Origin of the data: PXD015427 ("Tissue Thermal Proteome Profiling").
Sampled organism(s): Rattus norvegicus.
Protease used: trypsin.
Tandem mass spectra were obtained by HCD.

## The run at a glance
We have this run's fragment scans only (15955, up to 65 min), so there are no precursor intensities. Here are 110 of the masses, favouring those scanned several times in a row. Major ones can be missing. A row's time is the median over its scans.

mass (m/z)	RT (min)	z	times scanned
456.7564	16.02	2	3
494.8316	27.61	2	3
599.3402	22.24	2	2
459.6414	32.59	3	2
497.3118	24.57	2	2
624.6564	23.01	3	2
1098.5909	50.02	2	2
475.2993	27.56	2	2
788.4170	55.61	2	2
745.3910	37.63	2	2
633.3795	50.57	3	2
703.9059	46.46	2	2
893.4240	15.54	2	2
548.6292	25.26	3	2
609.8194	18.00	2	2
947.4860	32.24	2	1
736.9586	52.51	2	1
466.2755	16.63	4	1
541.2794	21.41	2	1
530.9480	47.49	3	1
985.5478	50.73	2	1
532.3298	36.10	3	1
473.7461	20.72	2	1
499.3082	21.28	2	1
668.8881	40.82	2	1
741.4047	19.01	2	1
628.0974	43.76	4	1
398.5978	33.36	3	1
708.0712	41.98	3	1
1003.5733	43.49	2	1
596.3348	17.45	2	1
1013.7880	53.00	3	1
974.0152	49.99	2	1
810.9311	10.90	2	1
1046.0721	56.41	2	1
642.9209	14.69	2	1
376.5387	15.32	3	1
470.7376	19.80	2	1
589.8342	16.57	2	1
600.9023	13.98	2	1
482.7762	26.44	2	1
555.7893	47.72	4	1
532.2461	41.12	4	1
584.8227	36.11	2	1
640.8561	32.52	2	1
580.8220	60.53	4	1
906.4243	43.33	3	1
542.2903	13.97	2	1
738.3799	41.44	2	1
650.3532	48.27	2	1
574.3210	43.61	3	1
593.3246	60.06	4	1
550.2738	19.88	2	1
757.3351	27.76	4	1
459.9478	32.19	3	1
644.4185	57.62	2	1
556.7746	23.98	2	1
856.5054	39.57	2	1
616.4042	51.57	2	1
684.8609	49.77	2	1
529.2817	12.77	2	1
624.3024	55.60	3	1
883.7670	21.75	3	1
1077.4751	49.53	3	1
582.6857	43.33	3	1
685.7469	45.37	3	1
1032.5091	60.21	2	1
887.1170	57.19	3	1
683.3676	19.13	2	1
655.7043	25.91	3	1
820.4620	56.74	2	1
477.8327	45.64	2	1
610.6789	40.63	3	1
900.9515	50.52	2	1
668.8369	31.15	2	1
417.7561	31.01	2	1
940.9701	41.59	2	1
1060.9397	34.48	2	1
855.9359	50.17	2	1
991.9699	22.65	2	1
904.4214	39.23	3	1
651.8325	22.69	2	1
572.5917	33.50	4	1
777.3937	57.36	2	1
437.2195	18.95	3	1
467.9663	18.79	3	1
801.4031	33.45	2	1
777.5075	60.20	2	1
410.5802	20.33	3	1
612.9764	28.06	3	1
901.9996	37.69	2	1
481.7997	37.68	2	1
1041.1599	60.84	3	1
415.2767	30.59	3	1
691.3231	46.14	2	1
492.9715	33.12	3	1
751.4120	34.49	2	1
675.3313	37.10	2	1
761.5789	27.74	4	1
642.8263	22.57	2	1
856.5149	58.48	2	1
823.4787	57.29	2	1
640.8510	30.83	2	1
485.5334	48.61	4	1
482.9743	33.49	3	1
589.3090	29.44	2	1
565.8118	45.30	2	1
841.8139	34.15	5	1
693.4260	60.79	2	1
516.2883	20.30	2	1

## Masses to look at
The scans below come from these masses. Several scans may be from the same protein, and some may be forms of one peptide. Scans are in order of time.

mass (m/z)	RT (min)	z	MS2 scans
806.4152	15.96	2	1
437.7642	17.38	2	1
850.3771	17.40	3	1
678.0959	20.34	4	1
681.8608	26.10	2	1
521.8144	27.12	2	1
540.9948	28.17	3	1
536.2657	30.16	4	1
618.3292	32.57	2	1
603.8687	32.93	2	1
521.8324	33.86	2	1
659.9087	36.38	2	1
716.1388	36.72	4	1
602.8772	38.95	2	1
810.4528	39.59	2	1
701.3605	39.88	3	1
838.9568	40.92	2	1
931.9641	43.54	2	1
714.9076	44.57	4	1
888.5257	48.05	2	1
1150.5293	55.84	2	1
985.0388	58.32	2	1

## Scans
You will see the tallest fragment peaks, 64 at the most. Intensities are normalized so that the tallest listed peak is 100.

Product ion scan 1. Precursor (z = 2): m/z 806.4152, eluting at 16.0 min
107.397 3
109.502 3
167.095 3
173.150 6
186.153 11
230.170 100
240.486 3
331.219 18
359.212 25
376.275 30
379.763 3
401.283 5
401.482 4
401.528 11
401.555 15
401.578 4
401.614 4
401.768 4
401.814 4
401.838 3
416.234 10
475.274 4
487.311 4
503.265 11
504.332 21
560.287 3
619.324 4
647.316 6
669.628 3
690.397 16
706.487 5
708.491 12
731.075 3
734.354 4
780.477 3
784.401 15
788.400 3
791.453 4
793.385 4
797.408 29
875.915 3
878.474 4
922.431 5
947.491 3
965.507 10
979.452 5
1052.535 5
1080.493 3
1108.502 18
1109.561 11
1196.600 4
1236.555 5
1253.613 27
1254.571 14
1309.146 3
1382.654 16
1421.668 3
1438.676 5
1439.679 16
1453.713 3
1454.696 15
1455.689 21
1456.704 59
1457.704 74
Putative IDs:
- [+229.1629]-EGSGSSSTGEQK[+229.1629]: 99%
Source protein: Stress-70 protein, mitochondrial (Hspa9, P48721)
Matched peaks: 376.275 -> y1, 504.332 -> y2, 690.397 -> y4, 791.453 -> y5, 878.474 -> y6, 965.507 -> y7, 1052.535 -> y8, 1109.561 -> y9, 1196.600 -> y10, 1253.613 -> y11, 359.212 -> b1, 416.234 -> b2, 503.265 -> b3, 560.287 -> b4, 647.316 -> b5, 734.354 -> b6, 922.431 -> b8, 979.452 -> b9, 1108.502 -> b10, 1236.555 -> b11, 487.311 -> y2-17, 947.491 -> y7-18, 331.219 -> a1, 475.274 -> a3, 619.324 -> a5, 1080.493 -> a10, 797.408 -> precursor-18^2+, 230.170 -> intact tag

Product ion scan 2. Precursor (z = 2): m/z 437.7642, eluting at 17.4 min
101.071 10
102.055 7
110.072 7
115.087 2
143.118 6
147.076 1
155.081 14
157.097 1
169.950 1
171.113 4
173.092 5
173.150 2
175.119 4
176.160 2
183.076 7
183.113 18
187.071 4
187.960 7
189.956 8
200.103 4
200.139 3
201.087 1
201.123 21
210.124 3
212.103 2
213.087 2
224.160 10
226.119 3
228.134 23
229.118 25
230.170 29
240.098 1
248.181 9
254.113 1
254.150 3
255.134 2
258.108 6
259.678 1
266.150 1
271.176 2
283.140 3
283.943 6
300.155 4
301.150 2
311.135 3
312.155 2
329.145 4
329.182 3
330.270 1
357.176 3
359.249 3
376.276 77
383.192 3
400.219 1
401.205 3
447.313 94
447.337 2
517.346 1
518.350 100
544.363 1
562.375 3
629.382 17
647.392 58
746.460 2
Putative IDs:
- GAVEAAK[+229.1629]: 98%
Source protein: Carboxypeptidase Q (Cpq, Q6IRK9)
Matched peaks: 376.276 -> y1, 447.313 -> y2, 518.350 -> y3, 647.392 -> y4, 746.460 -> y5, 228.134 -> b3, 357.176 -> b4, 359.249 -> y1-17, 629.382 -> y4-18, 210.124 -> b3-18, 101.071 -> a2, 200.139 -> a3, 329.182 -> a4, 143.118 -> int AV-28, 171.113 -> int AV, 173.092 -> int EA-28, 183.076 -> int EA-18, 201.087 -> int EA, 201.123 -> int VE-28, 229.118 -> int VE, 300.155 -> int AVE, 102.055 -> imm. E, 230.170 -> intact tag

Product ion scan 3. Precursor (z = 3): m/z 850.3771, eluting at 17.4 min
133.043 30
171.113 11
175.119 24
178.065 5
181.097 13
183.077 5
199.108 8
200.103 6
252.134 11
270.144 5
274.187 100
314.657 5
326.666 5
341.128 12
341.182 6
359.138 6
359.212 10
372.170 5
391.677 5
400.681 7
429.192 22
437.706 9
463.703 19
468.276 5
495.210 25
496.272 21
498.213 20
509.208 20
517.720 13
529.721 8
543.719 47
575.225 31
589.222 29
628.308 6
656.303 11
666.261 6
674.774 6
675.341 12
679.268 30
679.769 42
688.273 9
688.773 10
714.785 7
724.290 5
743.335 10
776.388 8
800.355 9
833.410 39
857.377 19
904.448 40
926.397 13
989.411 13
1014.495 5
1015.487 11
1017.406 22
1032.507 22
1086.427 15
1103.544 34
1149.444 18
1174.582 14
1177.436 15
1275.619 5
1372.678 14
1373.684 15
Putative IDs:
- [+229.1629]-EHC[+57.0215]SGGC[+57.0215]C[+57.0215]PTAAQAGTGQTDVR: 99%
Source protein: Tenascin XB (Tnxb, A0A8I6AJ44)
Matched peaks: 175.119 -> y1, 274.187 -> y2, 675.341 -> y6, 776.388 -> y7, 833.410 -> y8, 904.448 -> y9, 1032.507 -> y10, 1103.544 -> y11, 1174.582 -> y12, 1275.619 -> y13, 1372.678 -> y14, 359.212 -> b1, 496.272 -> b2, 656.303 -> b3, 743.335 -> b4, 372.170 -> b4^2+, 800.355 -> b5, 400.681 -> b5^2+, 857.377 -> b6, 429.192 -> b6^2+, 1017.406 -> b7, 509.208 -> b7^2+, 1177.436 -> b8, 589.222 -> b8^2+, 688.273 -> b10^2+, 1014.495 -> y10-18, 1015.487 -> y10-17, 391.677 -> b5-18^2+, 679.268 -> b10-18^2+, 714.785 -> b11-18^2+, 468.276 -> a2, 628.308 -> a3, 989.411 -> a7, 1149.444 -> a8, 171.113 -> int PT-28, 181.097 -> int PT-18, 199.108 -> int PT, 200.103 -> int AQ, 252.134 -> int PTA-18, 270.144 -> int PTA, 341.128 -> int C[+57.0215]PT-18, 341.182 -> int PTAA, 359.138 -> int C[+57.0215]PT, 133.043 -> imm. C(cam), 679.769 -> b10-18^2+ isotope, 688.773 -> b10^2+ isotope, 1373.684 -> y14 isotope

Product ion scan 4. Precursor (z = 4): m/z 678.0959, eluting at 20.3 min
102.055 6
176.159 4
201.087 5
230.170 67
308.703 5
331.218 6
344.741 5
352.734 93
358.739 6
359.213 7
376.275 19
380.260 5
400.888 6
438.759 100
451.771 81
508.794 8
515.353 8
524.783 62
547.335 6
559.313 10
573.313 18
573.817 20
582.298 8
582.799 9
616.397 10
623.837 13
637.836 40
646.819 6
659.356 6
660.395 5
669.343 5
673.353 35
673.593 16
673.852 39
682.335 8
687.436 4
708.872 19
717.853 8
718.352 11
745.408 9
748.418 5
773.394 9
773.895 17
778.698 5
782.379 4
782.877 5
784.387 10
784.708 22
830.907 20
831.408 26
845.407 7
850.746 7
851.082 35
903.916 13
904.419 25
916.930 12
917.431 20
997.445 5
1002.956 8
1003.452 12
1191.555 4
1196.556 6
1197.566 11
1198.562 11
Putative IDs:
- [+229.1629]-EK[+229.1629]ADGGEEAAEDGDGDATRK[+229.1629] at M+1: 99%
Source protein: H/ACA ribonucleoprotein complex subunit DKC1 (Dkc1, P40615)
Matched peaks: 376.275 -> y1, 352.734 -> y4^2+, 438.759 -> y6^2+, 524.783 -> y8^2+, 582.298 -> y9^2+, 646.819 -> y10^2+, 682.335 -> y11^2+, 717.853 -> y12^2+, 782.379 -> y13^2+, 903.916 -> y16^2+, 359.213 -> b1, 358.739 -> b2^2+, 451.771 -> b4^2+, 508.794 -> b6^2+, 573.313 -> b7^2+, 637.836 -> b8^2+, 673.353 -> b9^2+, 708.872 -> b10^2+, 773.394 -> b11^2+, 830.907 -> b12^2+, 916.930 -> b14^2+, 1002.956 -> b16^2+, 515.353 -> y2-17, 616.397 -> y3-17, 308.703 -> y3-17^2+, 687.436 -> y4-17, 331.218 -> a1, 673.593 -> precursor-17^4+, 201.087 -> int EA, 102.055 -> imm. E, 230.170 -> intact tag, 573.817 -> b7^2+ isotope, 582.799 -> y9^2+ isotope, 673.852 -> b9^2+ isotope, 718.352 -> y12^2+ isotope, 773.895 -> b11^2+ isotope, 782.877 -> y13^2+ isotope, 831.408 -> b12^2+ isotope, 904.419 -> y16^2+ isotope, 917.431 -> b14^2+ isotope, 1003.452 -> b16^2+ isotope

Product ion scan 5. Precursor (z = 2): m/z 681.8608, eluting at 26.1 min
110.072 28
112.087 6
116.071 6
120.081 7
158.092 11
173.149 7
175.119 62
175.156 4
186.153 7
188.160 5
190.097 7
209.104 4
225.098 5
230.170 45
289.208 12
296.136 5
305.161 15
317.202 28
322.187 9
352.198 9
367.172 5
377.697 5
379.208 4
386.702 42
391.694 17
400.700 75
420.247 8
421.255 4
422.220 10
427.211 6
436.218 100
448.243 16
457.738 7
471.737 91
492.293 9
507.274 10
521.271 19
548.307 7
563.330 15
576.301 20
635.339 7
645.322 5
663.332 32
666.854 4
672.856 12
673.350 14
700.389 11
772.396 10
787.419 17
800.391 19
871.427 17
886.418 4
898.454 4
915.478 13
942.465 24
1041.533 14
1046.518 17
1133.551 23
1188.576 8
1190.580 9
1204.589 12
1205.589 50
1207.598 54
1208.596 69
Putative IDs:
- [+229.1629]-SMQSHAAVFR: 99%
Source protein: Succinate dehydrogenase [ubiquinone] flavoprotein subunit, mitochondrial (Sdha, Q920L2)
Matched peaks: 175.119 -> y1, 322.187 -> y2, 421.255 -> y3, 492.293 -> y4, 563.330 -> y5, 700.389 -> y6, 787.419 -> y7, 915.478 -> y8, 1046.518 -> y9, 317.202 -> b1, 448.243 -> b2, 576.301 -> b3, 663.332 -> b4, 800.391 -> b5, 400.700 -> b5^2+, 871.427 -> b6, 436.218 -> b6^2+, 942.465 -> b7, 471.737 -> b7^2+, 1041.533 -> b8, 521.271 -> b8^2+, 158.092 -> y1-17, 305.161 -> y2-17, 898.454 -> y8-17, 645.322 -> b4-18, 391.694 -> b5-18^2+, 427.211 -> b6-18^2+, 289.208 -> a1, 420.247 -> a2, 548.307 -> a3, 635.339 -> a4, 772.396 -> a5, 672.856 -> precursor-18^2+, 673.350 -> precursor-17^2+, 209.104 -> int HA, 225.098 -> int SH, 296.136 -> int SHA, 367.172 -> int SHAA, 379.208 -> int HAAV, 110.072 -> imm. H, 112.087 -> imm. R-17, 120.081 -> imm. F, 230.170 -> intact tag

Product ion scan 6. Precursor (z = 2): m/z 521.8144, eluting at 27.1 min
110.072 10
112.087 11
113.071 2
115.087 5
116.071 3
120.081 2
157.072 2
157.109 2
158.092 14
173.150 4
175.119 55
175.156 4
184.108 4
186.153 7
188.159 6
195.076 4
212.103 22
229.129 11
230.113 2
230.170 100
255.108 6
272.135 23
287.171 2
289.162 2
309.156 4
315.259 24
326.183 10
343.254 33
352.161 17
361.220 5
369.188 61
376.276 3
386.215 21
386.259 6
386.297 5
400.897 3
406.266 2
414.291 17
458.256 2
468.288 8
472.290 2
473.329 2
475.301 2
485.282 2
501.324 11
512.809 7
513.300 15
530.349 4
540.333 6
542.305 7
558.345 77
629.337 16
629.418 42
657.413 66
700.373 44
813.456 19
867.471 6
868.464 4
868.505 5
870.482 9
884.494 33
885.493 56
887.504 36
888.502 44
Putative IDs:
- [+229.1629]-LASGVPNR: 99%
Source protein: Ig-like domain-containing protein (ENSRNOG00000068347, A0A0G2K722)
Matched peaks: 175.119 -> y1, 289.162 -> y2, 386.215 -> y3, 485.282 -> y4, 542.305 -> y5, 629.337 -> y6, 700.373 -> y7, 343.254 -> b1, 414.291 -> b2, 501.324 -> b3, 558.345 -> b4, 657.413 -> b5, 868.505 -> b7, 157.109 -> y1-18, 158.092 -> y1-17, 272.135 -> y2-17, 369.188 -> y3-17, 540.333 -> b4-18, 315.259 -> a1, 386.297 -> a2, 473.329 -> a3, 530.349 -> a4, 629.418 -> a5, 512.809 -> precursor-18^2+, 513.300 -> precursor-17^2+, 184.108 -> int PN-28, 212.103 -> int PN, 112.087 -> imm. R-17, 230.170 -> intact tag

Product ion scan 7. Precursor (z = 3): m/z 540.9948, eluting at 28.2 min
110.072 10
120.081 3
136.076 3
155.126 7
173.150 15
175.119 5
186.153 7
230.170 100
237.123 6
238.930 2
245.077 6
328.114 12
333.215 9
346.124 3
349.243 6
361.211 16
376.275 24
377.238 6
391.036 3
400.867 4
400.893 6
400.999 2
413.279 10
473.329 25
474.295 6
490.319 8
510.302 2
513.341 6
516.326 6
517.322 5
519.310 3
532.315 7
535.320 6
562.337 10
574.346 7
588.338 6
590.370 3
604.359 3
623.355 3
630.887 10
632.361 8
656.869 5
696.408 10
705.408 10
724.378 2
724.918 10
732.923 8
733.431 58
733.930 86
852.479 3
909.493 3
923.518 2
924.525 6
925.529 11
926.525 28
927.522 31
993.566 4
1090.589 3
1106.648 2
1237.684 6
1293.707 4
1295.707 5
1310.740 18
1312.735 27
Putative IDs:
- [+229.1629]-MINNK[+229.1629]GEK[+229.1629]: 90%
Source protein: CCA tRNA nucleotidyltransferase 1, mitochondrial (Trnt1, Q4VBH2)
Matched peaks: 376.275 -> y1, 562.337 -> y3, 517.322 -> y5^2+, 574.346 -> y6^2+, 630.887 -> y7^2+, 361.211 -> b1, 474.295 -> b2, 588.338 -> b3, 623.355 -> b7^2+, 333.215 -> a1, 535.320 -> precursor-17^3+, 230.170 -> intact tag

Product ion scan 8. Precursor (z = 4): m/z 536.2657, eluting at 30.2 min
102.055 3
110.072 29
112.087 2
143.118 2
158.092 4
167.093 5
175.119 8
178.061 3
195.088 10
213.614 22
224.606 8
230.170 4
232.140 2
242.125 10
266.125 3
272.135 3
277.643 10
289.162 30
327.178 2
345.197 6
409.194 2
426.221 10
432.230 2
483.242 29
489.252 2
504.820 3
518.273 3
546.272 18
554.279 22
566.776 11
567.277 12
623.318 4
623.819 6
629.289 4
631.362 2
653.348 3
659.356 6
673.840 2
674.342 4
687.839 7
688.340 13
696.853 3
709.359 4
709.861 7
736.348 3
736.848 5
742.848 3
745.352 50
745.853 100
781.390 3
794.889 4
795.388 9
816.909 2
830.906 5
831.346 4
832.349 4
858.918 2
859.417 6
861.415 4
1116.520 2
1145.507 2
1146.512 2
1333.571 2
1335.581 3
Putative IDs:
- [+229.1629]-DSGGISDRDLEDVAGHGGR: 99%
Source protein: Cd99 protein (Cd99, B4F7A5)
Matched peaks: 175.119 -> y1, 232.140 -> y2, 289.162 -> y3, 426.221 -> y4, 213.614 -> y4^2+, 483.242 -> y5, 242.125 -> y5^2+, 554.279 -> y6, 277.643 -> y6^2+, 653.348 -> y7, 327.178 -> y7^2+, 345.197 -> b1, 432.230 -> b2, 489.252 -> b3, 546.272 -> b4, 659.356 -> b5, 861.415 -> b7, 566.776 -> b9^2+, 623.318 -> b10^2+, 687.839 -> b11^2+, 745.352 -> b12^2+, 794.889 -> b13^2+, 858.918 -> b15^2+, 158.092 -> y1-17, 272.135 -> y3-17, 409.194 -> y4-17, 736.348 -> b12-18^2+, 518.273 -> a4, 631.362 -> a5, 167.093 -> int GH-28, 195.088 -> int GH, 266.125 -> int AGH, 102.055 -> imm. E, 110.072 -> imm. H, 112.087 -> imm. R-17, 230.170 -> intact tag, 567.277 -> b9^2+ isotope, 623.819 -> b10^2+ isotope

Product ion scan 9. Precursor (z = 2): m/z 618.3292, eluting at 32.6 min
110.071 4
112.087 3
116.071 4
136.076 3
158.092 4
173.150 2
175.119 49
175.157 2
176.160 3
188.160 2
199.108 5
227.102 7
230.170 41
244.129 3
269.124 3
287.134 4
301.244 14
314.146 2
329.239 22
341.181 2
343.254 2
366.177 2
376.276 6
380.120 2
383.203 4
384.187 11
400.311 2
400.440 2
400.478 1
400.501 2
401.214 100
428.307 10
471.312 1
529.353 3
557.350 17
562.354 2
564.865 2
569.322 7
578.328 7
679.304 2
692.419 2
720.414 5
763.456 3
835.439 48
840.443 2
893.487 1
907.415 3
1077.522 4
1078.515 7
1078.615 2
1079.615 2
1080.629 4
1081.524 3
Putative IDs:
- [+229.1629]-VVEYDPER: 99%
Source protein: H/ACA ribonucleoprotein complex subunit DKC1 (Dkc1, P40615)
Matched peaks: 175.119 -> y1, 401.214 -> y3, 679.304 -> y5, 907.415 -> y7, 329.239 -> b1, 428.307 -> b2, 557.350 -> b3, 720.414 -> b4, 835.439 -> b5, 158.092 -> y1-17, 287.134 -> y2-17, 383.203 -> y3-18, 384.187 -> y3-17, 301.244 -> a1, 400.311 -> a2, 529.353 -> a3, 692.419 -> a4, 199.108 -> int PE-28, 227.102 -> int PE, 112.087 -> imm. R-17, 136.076 -> imm. Y, 230.170 -> intact tag

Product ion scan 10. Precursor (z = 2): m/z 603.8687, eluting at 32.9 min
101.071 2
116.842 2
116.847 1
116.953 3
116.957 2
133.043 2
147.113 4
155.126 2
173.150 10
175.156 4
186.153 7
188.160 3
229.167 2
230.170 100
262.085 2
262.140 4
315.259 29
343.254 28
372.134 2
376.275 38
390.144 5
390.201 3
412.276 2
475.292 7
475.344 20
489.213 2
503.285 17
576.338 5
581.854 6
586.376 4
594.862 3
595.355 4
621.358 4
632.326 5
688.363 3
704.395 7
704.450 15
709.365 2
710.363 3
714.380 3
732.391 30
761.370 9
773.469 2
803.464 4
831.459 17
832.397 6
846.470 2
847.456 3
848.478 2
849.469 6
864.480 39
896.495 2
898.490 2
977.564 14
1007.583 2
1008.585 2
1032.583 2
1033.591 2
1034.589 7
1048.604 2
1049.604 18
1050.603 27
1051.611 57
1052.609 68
Putative IDs:
- [+229.1629]-LC[+57.0215]GSALK[+229.1629]: 50%
- [+229.1629]-IC[+57.0215]GSALK[+229.1629]: 5%
- another sequence or form: 45%
Source protein: Ribosome-releasing factor 2, mitochondrial (Gfm2, Q5BJP6) (or a close relative), if the peptide is right
Matched peaks for the first candidate: 376.275 -> y1, 704.450 -> y5, 864.480 -> y6, 343.254 -> b1, 503.285 -> b2, 831.459 -> b6, 846.470 -> y6-18, 847.456 -> y6-17, 315.259 -> a1, 475.292 -> a2, 803.464 -> a6, 594.862 -> precursor-18^2+, 595.355 -> precursor-17^2+, 133.043 -> imm. C(cam), 230.170 -> intact tag

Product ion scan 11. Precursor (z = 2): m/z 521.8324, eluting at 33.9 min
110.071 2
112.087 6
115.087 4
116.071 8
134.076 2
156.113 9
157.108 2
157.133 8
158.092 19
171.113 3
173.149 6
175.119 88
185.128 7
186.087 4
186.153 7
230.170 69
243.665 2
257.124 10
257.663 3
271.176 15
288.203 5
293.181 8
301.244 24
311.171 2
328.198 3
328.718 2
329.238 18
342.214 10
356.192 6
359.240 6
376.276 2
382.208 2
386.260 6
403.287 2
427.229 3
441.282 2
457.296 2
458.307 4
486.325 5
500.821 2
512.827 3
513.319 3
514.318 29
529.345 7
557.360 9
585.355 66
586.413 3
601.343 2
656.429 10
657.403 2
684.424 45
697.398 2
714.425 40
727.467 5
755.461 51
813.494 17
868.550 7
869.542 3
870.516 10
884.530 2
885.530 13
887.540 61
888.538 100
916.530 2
Putative IDs:
- [+229.1629]-VGQAVALR: 99%
Source protein: C-terminal-binding protein 1 (Ctbp1, Q9Z2F5)
Matched peaks: 175.119 -> y1, 288.203 -> y2, 359.240 -> y3, 458.307 -> y4, 529.345 -> y5, 657.403 -> y6, 714.425 -> y7, 329.238 -> b1, 386.260 -> b2, 514.318 -> b3, 585.355 -> b4, 684.424 -> b5, 755.461 -> b6, 868.550 -> b7, 157.108 -> y1-18, 158.092 -> y1-17, 271.176 -> y2-17, 342.214 -> y3-17, 441.282 -> y4-17, 697.398 -> y7-17, 301.244 -> a1, 486.325 -> a3, 557.360 -> a4, 656.429 -> a5, 727.467 -> a6, 512.827 -> precursor-18^2+, 513.319 -> precursor-17^2+, 157.133 -> int AL-28, 171.113 -> int AV, 185.128 -> int AL, 186.087 -> int GQ, 257.124 -> int GQA, 356.192 -> int GQAV, 112.087 -> imm. R-17, 230.170 -> intact tag

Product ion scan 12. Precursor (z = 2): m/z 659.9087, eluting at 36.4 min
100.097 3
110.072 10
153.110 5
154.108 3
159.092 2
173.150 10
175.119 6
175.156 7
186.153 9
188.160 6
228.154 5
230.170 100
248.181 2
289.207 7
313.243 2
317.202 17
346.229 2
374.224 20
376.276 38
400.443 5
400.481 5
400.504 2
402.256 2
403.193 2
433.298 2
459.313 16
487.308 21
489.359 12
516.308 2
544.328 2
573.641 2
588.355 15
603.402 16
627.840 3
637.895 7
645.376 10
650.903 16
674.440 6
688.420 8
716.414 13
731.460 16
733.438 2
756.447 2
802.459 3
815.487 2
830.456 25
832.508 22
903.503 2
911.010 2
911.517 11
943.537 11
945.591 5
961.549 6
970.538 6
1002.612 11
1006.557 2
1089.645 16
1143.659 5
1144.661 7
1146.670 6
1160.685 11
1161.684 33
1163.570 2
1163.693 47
Putative IDs:
- [+229.1629]-SGLTGANLK[+229.1629]: 95%
- [+229.1629]-SGLTGANIK[+229.1629]: 5%
Source protein: G1 to S phase transition 1 (Gspt1, M0RC00)
Matched peaks for the first candidate: 376.276 -> y1, 489.359 -> y2, 603.402 -> y3, 674.440 -> y4, 731.460 -> y5, 832.508 -> y6, 945.591 -> y7, 1002.612 -> y8, 317.202 -> b1, 374.224 -> b2, 487.308 -> b3, 588.355 -> b4, 645.376 -> b5, 716.414 -> b6, 830.456 -> b7, 943.537 -> b8, 815.487 -> y6-17, 289.207 -> a1, 346.229 -> a2, 459.313 -> a3, 688.420 -> a6, 802.459 -> a7, 650.903 -> precursor-18^2+, 230.170 -> intact tag

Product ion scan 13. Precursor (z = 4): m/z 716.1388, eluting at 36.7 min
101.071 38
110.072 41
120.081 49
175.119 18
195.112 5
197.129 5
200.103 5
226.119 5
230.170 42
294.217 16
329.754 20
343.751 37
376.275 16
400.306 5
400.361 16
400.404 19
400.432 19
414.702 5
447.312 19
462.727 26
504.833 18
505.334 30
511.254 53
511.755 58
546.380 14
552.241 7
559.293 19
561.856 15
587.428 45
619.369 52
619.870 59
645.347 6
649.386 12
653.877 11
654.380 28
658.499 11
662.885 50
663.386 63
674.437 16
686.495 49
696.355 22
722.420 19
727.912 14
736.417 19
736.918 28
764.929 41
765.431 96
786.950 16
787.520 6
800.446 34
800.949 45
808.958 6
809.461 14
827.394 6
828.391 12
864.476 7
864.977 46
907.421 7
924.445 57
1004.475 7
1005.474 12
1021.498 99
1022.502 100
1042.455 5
Putative IDs:
- [+229.1629]-K[+229.1629]VPPQNDSFGAQLPPMHQQQR: 99%
Source protein: Far upstream element-binding protein 1 (Fubp1, Q32PX7)
Matched peaks: 175.119 -> y1, 559.293 -> y4, 696.355 -> y5, 827.394 -> y6, 924.445 -> y7, 462.727 -> y7^2+, 1021.498 -> y8, 511.254 -> y8^2+, 587.428 -> b1, 294.217 -> b1^2+, 686.495 -> b2, 343.751 -> b2^2+, 504.833 -> b5^2+, 561.856 -> b6^2+, 619.369 -> b7^2+, 662.885 -> b8^2+, 736.417 -> b9^2+, 764.929 -> b10^2+, 800.446 -> b11^2+, 864.476 -> b12^2+, 907.421 -> y7-17, 1004.475 -> y8-17, 653.877 -> b8-18^2+, 727.912 -> b9-17^2+, 658.499 -> a2, 195.112 -> int PP, 197.129 -> int VP, 200.103 -> int AQ, 226.119 -> int PQ, 552.241 -> int PPQND, 101.071 -> imm. Q, 110.072 -> imm. H, 120.081 -> imm. F, 230.170 -> intact tag, 511.755 -> y8^2+ isotope, 619.870 -> b7^2+ isotope, 663.386 -> b8^2+ isotope, 736.918 -> b9^2+ isotope, 800.949 -> b11^2+ isotope, 1022.502 -> y8 isotope

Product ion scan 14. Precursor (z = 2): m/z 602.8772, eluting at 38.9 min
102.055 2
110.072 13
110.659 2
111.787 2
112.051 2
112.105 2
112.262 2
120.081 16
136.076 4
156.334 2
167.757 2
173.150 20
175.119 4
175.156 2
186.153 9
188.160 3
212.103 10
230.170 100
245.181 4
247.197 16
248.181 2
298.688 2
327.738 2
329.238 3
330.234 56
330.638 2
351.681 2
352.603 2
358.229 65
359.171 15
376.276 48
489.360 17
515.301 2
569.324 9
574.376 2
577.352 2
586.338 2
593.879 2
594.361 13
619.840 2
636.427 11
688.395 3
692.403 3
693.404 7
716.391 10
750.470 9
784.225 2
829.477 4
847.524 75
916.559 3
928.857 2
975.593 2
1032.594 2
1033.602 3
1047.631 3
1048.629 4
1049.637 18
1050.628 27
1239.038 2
Putative IDs: unassigned

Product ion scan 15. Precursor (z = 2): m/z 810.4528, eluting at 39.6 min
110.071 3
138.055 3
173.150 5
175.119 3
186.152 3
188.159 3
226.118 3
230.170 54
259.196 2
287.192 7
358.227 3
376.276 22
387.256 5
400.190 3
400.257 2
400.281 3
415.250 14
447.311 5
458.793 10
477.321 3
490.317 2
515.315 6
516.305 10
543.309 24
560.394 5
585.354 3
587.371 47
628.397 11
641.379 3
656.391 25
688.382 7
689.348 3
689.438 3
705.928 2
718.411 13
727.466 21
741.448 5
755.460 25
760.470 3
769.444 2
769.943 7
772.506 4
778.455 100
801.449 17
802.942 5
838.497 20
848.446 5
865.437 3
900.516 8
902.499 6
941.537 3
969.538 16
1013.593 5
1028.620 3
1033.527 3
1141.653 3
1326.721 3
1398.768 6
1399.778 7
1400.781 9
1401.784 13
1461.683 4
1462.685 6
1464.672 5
Putative IDs:
- [+229.1629]-GQQLVM[+15.9949]MPNK[+229.1629]: 99%
Source protein: G1 to S phase transition 1 (Gspt1, M0RC00)
Matched peaks: 376.276 -> y1, 490.317 -> y2, 587.371 -> y3, 718.411 -> y4, 287.192 -> b1, 415.250 -> b2, 543.309 -> b3, 656.391 -> b4, 755.460 -> b5, 902.499 -> b6, 1033.527 -> b7, 900.516 -> y6-64, 1141.653 -> y8-64, 838.497 -> b6-64, 969.538 -> b7-64, 259.196 -> a1, 387.256 -> a2, 515.315 -> a3, 628.397 -> a4, 727.466 -> a5, 778.455 -> precursor-64^2+, 801.449 -> precursor-18^2+, 230.170 -> intact tag

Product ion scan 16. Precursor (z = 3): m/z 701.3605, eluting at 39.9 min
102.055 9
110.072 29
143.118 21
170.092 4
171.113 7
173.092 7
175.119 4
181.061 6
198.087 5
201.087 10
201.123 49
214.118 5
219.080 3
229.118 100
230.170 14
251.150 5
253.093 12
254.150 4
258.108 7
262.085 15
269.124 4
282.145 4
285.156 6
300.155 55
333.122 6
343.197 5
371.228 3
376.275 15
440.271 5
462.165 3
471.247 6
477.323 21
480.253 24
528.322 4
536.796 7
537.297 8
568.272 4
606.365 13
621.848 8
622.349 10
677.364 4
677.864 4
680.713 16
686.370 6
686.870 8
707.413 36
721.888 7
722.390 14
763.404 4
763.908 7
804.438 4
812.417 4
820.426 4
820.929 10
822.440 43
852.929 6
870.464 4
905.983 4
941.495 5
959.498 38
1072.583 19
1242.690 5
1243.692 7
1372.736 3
Putative IDs:
- VEAVNM[+15.9949]AEGIIHDTETK[+229.1629]: 99%
Source protein: Stress-70 protein, mitochondrial (Hspa9, P48721)
Matched peaks: 376.275 -> y1, 477.323 -> y2, 606.365 -> y3, 707.413 -> y4, 822.440 -> y5, 959.498 -> y6, 480.253 -> y6^2+, 1072.583 -> y7, 536.796 -> y7^2+, 1242.690 -> y9, 621.848 -> y9^2+, 686.370 -> y10^2+, 721.888 -> y11^2+, 229.118 -> b2, 300.155 -> b3, 941.495 -> y6-18, 471.247 -> y6-18^2+, 677.364 -> y10-18^2+, 282.145 -> b3-18, 201.123 -> a2, 143.118 -> int AV-28, 171.113 -> int AV, 173.092 -> int EA-28, 201.087 -> int EA, 214.118 -> int VN, 219.080 -> int M[+15.9949]A, 251.150 -> int IH, 253.093 -> int HD, 258.108 -> int AEG, 262.085 -> int NM[+15.9949], 285.156 -> int AVN, 333.122 -> int NM[+15.9949]A, 462.165 -> int NM[+15.9949]AE, 102.055 -> imm. E, 110.072 -> imm. H, 230.170 -> intact tag, 537.297 -> y7^2+ isotope, 622.349 -> y9^2+ isotope, 677.864 -> y10-18^2+ isotope, 686.870 -> y10^2+ isotope, 1243.692 -> y9 isotope

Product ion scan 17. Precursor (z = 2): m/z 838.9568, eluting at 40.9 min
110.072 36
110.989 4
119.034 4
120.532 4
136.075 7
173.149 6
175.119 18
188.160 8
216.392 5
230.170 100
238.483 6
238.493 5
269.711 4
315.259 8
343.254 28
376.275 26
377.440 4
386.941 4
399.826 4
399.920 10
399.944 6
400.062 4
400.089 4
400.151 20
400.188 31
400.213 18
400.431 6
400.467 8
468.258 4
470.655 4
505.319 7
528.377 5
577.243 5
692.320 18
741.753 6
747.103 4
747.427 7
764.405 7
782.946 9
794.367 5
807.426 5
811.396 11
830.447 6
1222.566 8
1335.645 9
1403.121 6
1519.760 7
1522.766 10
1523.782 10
Putative IDs: not identified

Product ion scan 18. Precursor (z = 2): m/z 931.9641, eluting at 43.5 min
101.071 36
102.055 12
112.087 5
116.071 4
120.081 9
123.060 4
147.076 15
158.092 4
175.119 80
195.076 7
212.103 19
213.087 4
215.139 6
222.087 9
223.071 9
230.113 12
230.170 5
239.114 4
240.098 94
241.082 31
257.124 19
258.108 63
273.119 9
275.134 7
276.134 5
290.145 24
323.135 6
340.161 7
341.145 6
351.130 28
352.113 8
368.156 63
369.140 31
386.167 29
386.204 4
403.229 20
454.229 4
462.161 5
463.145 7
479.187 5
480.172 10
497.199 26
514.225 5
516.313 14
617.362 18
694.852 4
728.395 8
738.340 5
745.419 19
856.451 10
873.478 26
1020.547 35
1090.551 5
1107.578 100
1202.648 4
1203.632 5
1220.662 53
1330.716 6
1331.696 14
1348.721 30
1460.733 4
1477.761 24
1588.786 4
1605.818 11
Putative IDs:
- EQQEQLSFQQTLIDR: 99%
Source protein: RCG27070, isoform CRA_c (rCG_27070, A6HLU2)
Matched peaks: 175.119 -> y1, 290.145 -> y2, 403.229 -> y3, 516.313 -> y4, 617.362 -> y5, 745.419 -> y6, 873.478 -> y7, 1020.547 -> y8, 1107.578 -> y9, 1220.662 -> y10, 1348.721 -> y11, 1477.761 -> y12, 1605.818 -> y13, 258.108 -> b2, 386.167 -> b3, 158.092 -> y1-17, 273.119 -> y2-17, 386.204 -> y3-17, 728.395 -> y6-17, 856.451 -> y7-17, 1090.551 -> y9-17, 1202.648 -> y10-18, 1203.632 -> y10-17, 1330.716 -> y11-18, 1331.696 -> y11-17, 1460.733 -> y12-17, 1588.786 -> y13-17, 240.098 -> b2-18, 241.082 -> b2-17, 368.156 -> b3-18, 369.140 -> b3-17, 497.199 -> b4-18, 738.340 -> b6-18, 102.055 -> a1, 230.113 -> a2, 215.139 -> int TL, 257.124 -> int QQ, 276.134 -> int FQ, 514.225 -> int QQEQ, 101.071 -> imm. Q, 112.087 -> imm. R-17, 120.081 -> imm. F

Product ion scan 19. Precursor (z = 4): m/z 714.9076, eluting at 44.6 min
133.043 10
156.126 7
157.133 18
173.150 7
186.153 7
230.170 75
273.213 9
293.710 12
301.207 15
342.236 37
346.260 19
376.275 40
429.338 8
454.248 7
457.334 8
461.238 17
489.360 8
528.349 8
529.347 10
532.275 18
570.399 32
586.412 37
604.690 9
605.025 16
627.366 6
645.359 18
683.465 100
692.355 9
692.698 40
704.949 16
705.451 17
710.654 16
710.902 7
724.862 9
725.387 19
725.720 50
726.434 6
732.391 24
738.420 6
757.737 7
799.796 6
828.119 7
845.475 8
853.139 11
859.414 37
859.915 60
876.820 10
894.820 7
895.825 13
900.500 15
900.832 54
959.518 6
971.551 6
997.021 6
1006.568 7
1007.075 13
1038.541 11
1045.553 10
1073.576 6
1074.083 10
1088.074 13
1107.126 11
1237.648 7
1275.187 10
Putative IDs:
- [+229.1629]-AC[+57.0215]ALSIAESC[+57.0215]RPGDK[+229.1629]VPPIK[+229.1629]: 99%
Source protein: Succinate dehydrogenase [ubiquinone] flavoprotein subunit, mitochondrial (Sdha, Q920L2)
Matched peaks: 376.275 -> y1, 489.360 -> y2, 586.412 -> y3, 293.710 -> y3^2+, 683.465 -> y4, 342.236 -> y4^2+, 570.399 -> y6^2+, 704.949 -> y9^2+, 604.690 -> y12^3+, 1006.568 -> y14^2+, 301.207 -> b1, 461.238 -> b2, 532.275 -> b3, 645.359 -> b4, 732.391 -> b5, 845.475 -> b6, 1045.553 -> b8, 724.862 -> b11^2+, 859.414 -> b14^2+, 725.387 -> b16^3+, 757.737 -> b17^3+, 273.213 -> a1, 710.654 -> precursor-17^4+, 429.338 -> int K[+229.1629]V-28, 457.334 -> int K[+229.1629]V, 627.366 -> int PGDK[+229.1629], 726.434 -> int PGDK[+229.1629]V, 133.043 -> imm. C(cam), 230.170 -> intact tag, 605.025 -> y12^3+ isotope, 705.451 -> y9^2+ isotope, 710.902 -> precursor-17^4+ isotope, 859.915 -> b14^2+ isotope, 1007.075 -> y14^2+ isotope

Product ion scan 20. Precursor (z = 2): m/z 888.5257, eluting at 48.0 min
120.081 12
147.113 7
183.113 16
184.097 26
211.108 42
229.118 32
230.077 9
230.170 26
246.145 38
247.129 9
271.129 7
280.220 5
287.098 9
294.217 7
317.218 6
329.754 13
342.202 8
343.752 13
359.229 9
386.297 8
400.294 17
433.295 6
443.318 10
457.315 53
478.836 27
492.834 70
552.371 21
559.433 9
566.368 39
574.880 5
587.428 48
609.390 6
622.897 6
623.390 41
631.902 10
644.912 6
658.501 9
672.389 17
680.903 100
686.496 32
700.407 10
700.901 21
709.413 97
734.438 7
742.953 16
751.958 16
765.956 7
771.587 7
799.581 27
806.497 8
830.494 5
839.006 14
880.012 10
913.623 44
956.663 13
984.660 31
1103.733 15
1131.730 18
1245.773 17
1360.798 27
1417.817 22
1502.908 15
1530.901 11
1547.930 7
Putative IDs: no reliable match

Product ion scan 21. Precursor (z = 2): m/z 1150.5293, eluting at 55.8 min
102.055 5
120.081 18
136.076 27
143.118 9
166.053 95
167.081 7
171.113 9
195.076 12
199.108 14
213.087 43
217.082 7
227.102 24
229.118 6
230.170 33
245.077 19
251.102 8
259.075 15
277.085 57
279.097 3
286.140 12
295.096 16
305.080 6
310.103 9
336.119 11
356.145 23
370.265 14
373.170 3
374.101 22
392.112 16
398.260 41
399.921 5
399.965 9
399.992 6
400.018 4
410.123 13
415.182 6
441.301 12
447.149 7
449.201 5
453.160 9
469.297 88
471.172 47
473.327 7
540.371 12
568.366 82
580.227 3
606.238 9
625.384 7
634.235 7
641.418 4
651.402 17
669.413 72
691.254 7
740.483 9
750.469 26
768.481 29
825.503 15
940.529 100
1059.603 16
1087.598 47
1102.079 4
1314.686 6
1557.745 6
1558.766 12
Putative IDs:
- [+229.1629]-PAAVTVGDFPEEDYGLDEM[+15.9949]: 99%
Source protein: Tubulin-folding cofactor B (Tbcb, Q1RP74)
Matched peaks: 166.053 -> y1, 295.096 -> y2, 410.123 -> y3, 580.227 -> y5, 398.260 -> b2, 469.297 -> b3, 568.366 -> b4, 669.413 -> b5, 768.481 -> b6, 825.503 -> b7, 940.529 -> b8, 1087.598 -> b9, 277.085 -> y2-18, 392.112 -> y3-18, 651.402 -> b5-18, 750.469 -> b6-18, 370.265 -> a2, 441.301 -> a3, 540.371 -> a4, 641.418 -> a5, 740.483 -> a6, 1059.603 -> a9, 143.118 -> int AV-28, 171.113 -> int AV, 199.108 -> int PE-28, 217.082 -> int ED-28, 227.102 -> int PE, 229.118 -> int LD, 245.077 -> int ED, 251.102 -> int DY-28, 279.097 -> int DY, 286.140 -> int GLD, 336.119 -> int DYG, 356.145 -> int PEE, 373.170 -> int TVGD, 415.182 -> int GLDE, 449.201 -> int DYGL, 471.172 -> int PEED, 634.235 -> int PEEDY, 691.254 -> int PEEDYG, 102.055 -> imm. E, 120.081 -> imm. F, 136.076 -> imm. Y, 230.170 -> intact tag

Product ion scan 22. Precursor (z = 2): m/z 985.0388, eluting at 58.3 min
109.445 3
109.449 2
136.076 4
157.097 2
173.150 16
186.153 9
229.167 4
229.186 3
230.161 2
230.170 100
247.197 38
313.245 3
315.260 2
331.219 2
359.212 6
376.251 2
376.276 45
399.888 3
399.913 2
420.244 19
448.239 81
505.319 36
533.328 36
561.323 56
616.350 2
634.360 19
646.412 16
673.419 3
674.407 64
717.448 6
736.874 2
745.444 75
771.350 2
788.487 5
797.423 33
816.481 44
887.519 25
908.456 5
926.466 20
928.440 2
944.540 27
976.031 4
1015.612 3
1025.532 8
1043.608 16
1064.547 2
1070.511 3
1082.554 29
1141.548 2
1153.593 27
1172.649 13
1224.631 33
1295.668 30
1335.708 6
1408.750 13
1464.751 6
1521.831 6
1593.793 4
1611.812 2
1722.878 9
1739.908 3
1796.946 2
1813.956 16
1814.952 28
Putative IDs:
- [+229.1629]-W[+31.9898]LLAAAGVEYEEK[+229.1629]: 90%
Source protein: Glutathione S-transferase A6 (Gsta6, Q6AXY0)
Matched peaks: 376.276 -> y1, 505.319 -> y2, 634.360 -> y3, 797.423 -> y4, 926.466 -> y5, 1025.532 -> y6, 1082.554 -> y7, 1153.593 -> y8, 1224.631 -> y9, 1295.668 -> y10, 1408.750 -> y11, 1521.831 -> y12, 448.239 -> b1, 561.323 -> b2, 674.407 -> b3, 745.444 -> b4, 816.481 -> b5, 887.519 -> b6, 944.540 -> b7, 1043.608 -> b8, 1172.649 -> b9, 1335.708 -> b10, 1464.751 -> b11, 1593.793 -> b12, 616.350 -> y3-18, 908.456 -> y5-18, 1064.547 -> y7-18, 420.244 -> a1, 533.328 -> a2, 646.412 -> a3, 717.448 -> a4, 788.487 -> a5, 1015.612 -> a8, 976.031 -> precursor-18^2+, 157.097 -> int GV, 136.076 -> imm. Y, 230.170 -> intact tag

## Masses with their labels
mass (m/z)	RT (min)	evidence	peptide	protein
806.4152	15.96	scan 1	[+229.1629]-EGSGSSSTGEQK[+229.1629]	Hspa9
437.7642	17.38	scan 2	GAVEAAK[+229.1629]	Cpq
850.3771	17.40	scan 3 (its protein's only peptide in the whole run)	[+229.1629]-EHC[+57.0215]SGGC[+57.0215]C[+57.0215]PTAAQAGTGQTDVR	Tnxb (rests on one peptide)
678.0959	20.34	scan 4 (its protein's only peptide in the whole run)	[+229.1629]-EK[+229.1629]ADGGEEAAEDGDGDATRK[+229.1629] at M+1	Dkc1 (rests on one peptide)
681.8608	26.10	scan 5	[+229.1629]-SMQSHAAVFR	Sdha
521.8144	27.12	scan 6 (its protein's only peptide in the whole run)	[+229.1629]-LASGVPNR	Ig-like domain-containing protein (A0A0G2K722) (rests on one peptide)
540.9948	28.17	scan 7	[+229.1629]-MINNK[+229.1629]GEK[+229.1629]	Trnt1
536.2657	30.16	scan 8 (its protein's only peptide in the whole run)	[+229.1629]-DSGGISDRDLEDVAGHGGR	Cd99 (rests on one peptide)
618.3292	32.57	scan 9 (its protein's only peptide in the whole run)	[+229.1629]-VVEYDPER	Dkc1 (rests on one peptide)
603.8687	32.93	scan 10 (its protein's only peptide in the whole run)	[+229.1629]-LC[+57.0215]GSALK[+229.1629] (uncertain)	Gfm2 (or a close relative), if the peptide is right (rests on one peptide)
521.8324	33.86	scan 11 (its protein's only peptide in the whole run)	[+229.1629]-VGQAVALR	Ctbp1 (rests on one peptide)
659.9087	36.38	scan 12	[+229.1629]-SGLTGANLK[+229.1629]	Gspt1
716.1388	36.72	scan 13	[+229.1629]-K[+229.1629]VPPQNDSFGAQLPPMHQQQR	Fubp1
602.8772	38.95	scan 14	unassigned	-
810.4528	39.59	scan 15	[+229.1629]-GQQLVM[+15.9949]MPNK[+229.1629]	Gspt1
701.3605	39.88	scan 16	VEAVNM[+15.9949]AEGIIHDTETK[+229.1629]	Hspa9
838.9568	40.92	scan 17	unassigned	-
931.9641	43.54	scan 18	EQQEQLSFQQTLIDR	RCG27070, isoform CRA_c (A6HLU2)
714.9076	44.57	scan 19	[+229.1629]-AC[+57.0215]ALSIAESC[+57.0215]RPGDK[+229.1629]VPPIK[+229.1629]	Sdha
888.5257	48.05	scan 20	unassigned	-
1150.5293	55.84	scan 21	[+229.1629]-PAAVTVGDFPEEDYGLDEM[+15.9949]	Tbcb
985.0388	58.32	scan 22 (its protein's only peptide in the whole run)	[+229.1629]-W[+31.9898]LLAAAGVEYEEK[+229.1629]	Gsta6 (rests on one peptide)

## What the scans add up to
- Scans 1 and 16: 2 peptides of Stress-70 protein, mitochondrial (Hspa9, P48721). These scans cover residues 579-595 and 660-671 of its 679 residues.
- Scans 4 and 9: 2 peptides of H/ACA ribonucleoprotein complex subunit DKC1 (Dkc1, P40615). These scans cover residues 205-212 and 476-495 of its 509 residues.
- Scans 5 and 19: 2 peptides of Succinate dehydrogenase [ubiquinone] flavoprotein subunit, mitochondrial (Sdha, Q920L2). These scans cover residues 458-477 and 510-519 of its 656 residues.
- Scans 12 and 15: 2 peptides of G1 to S phase transition 1 (Gspt1, M0RC00). These scans cover residues 399-407 and 466-475 of its 636 residues.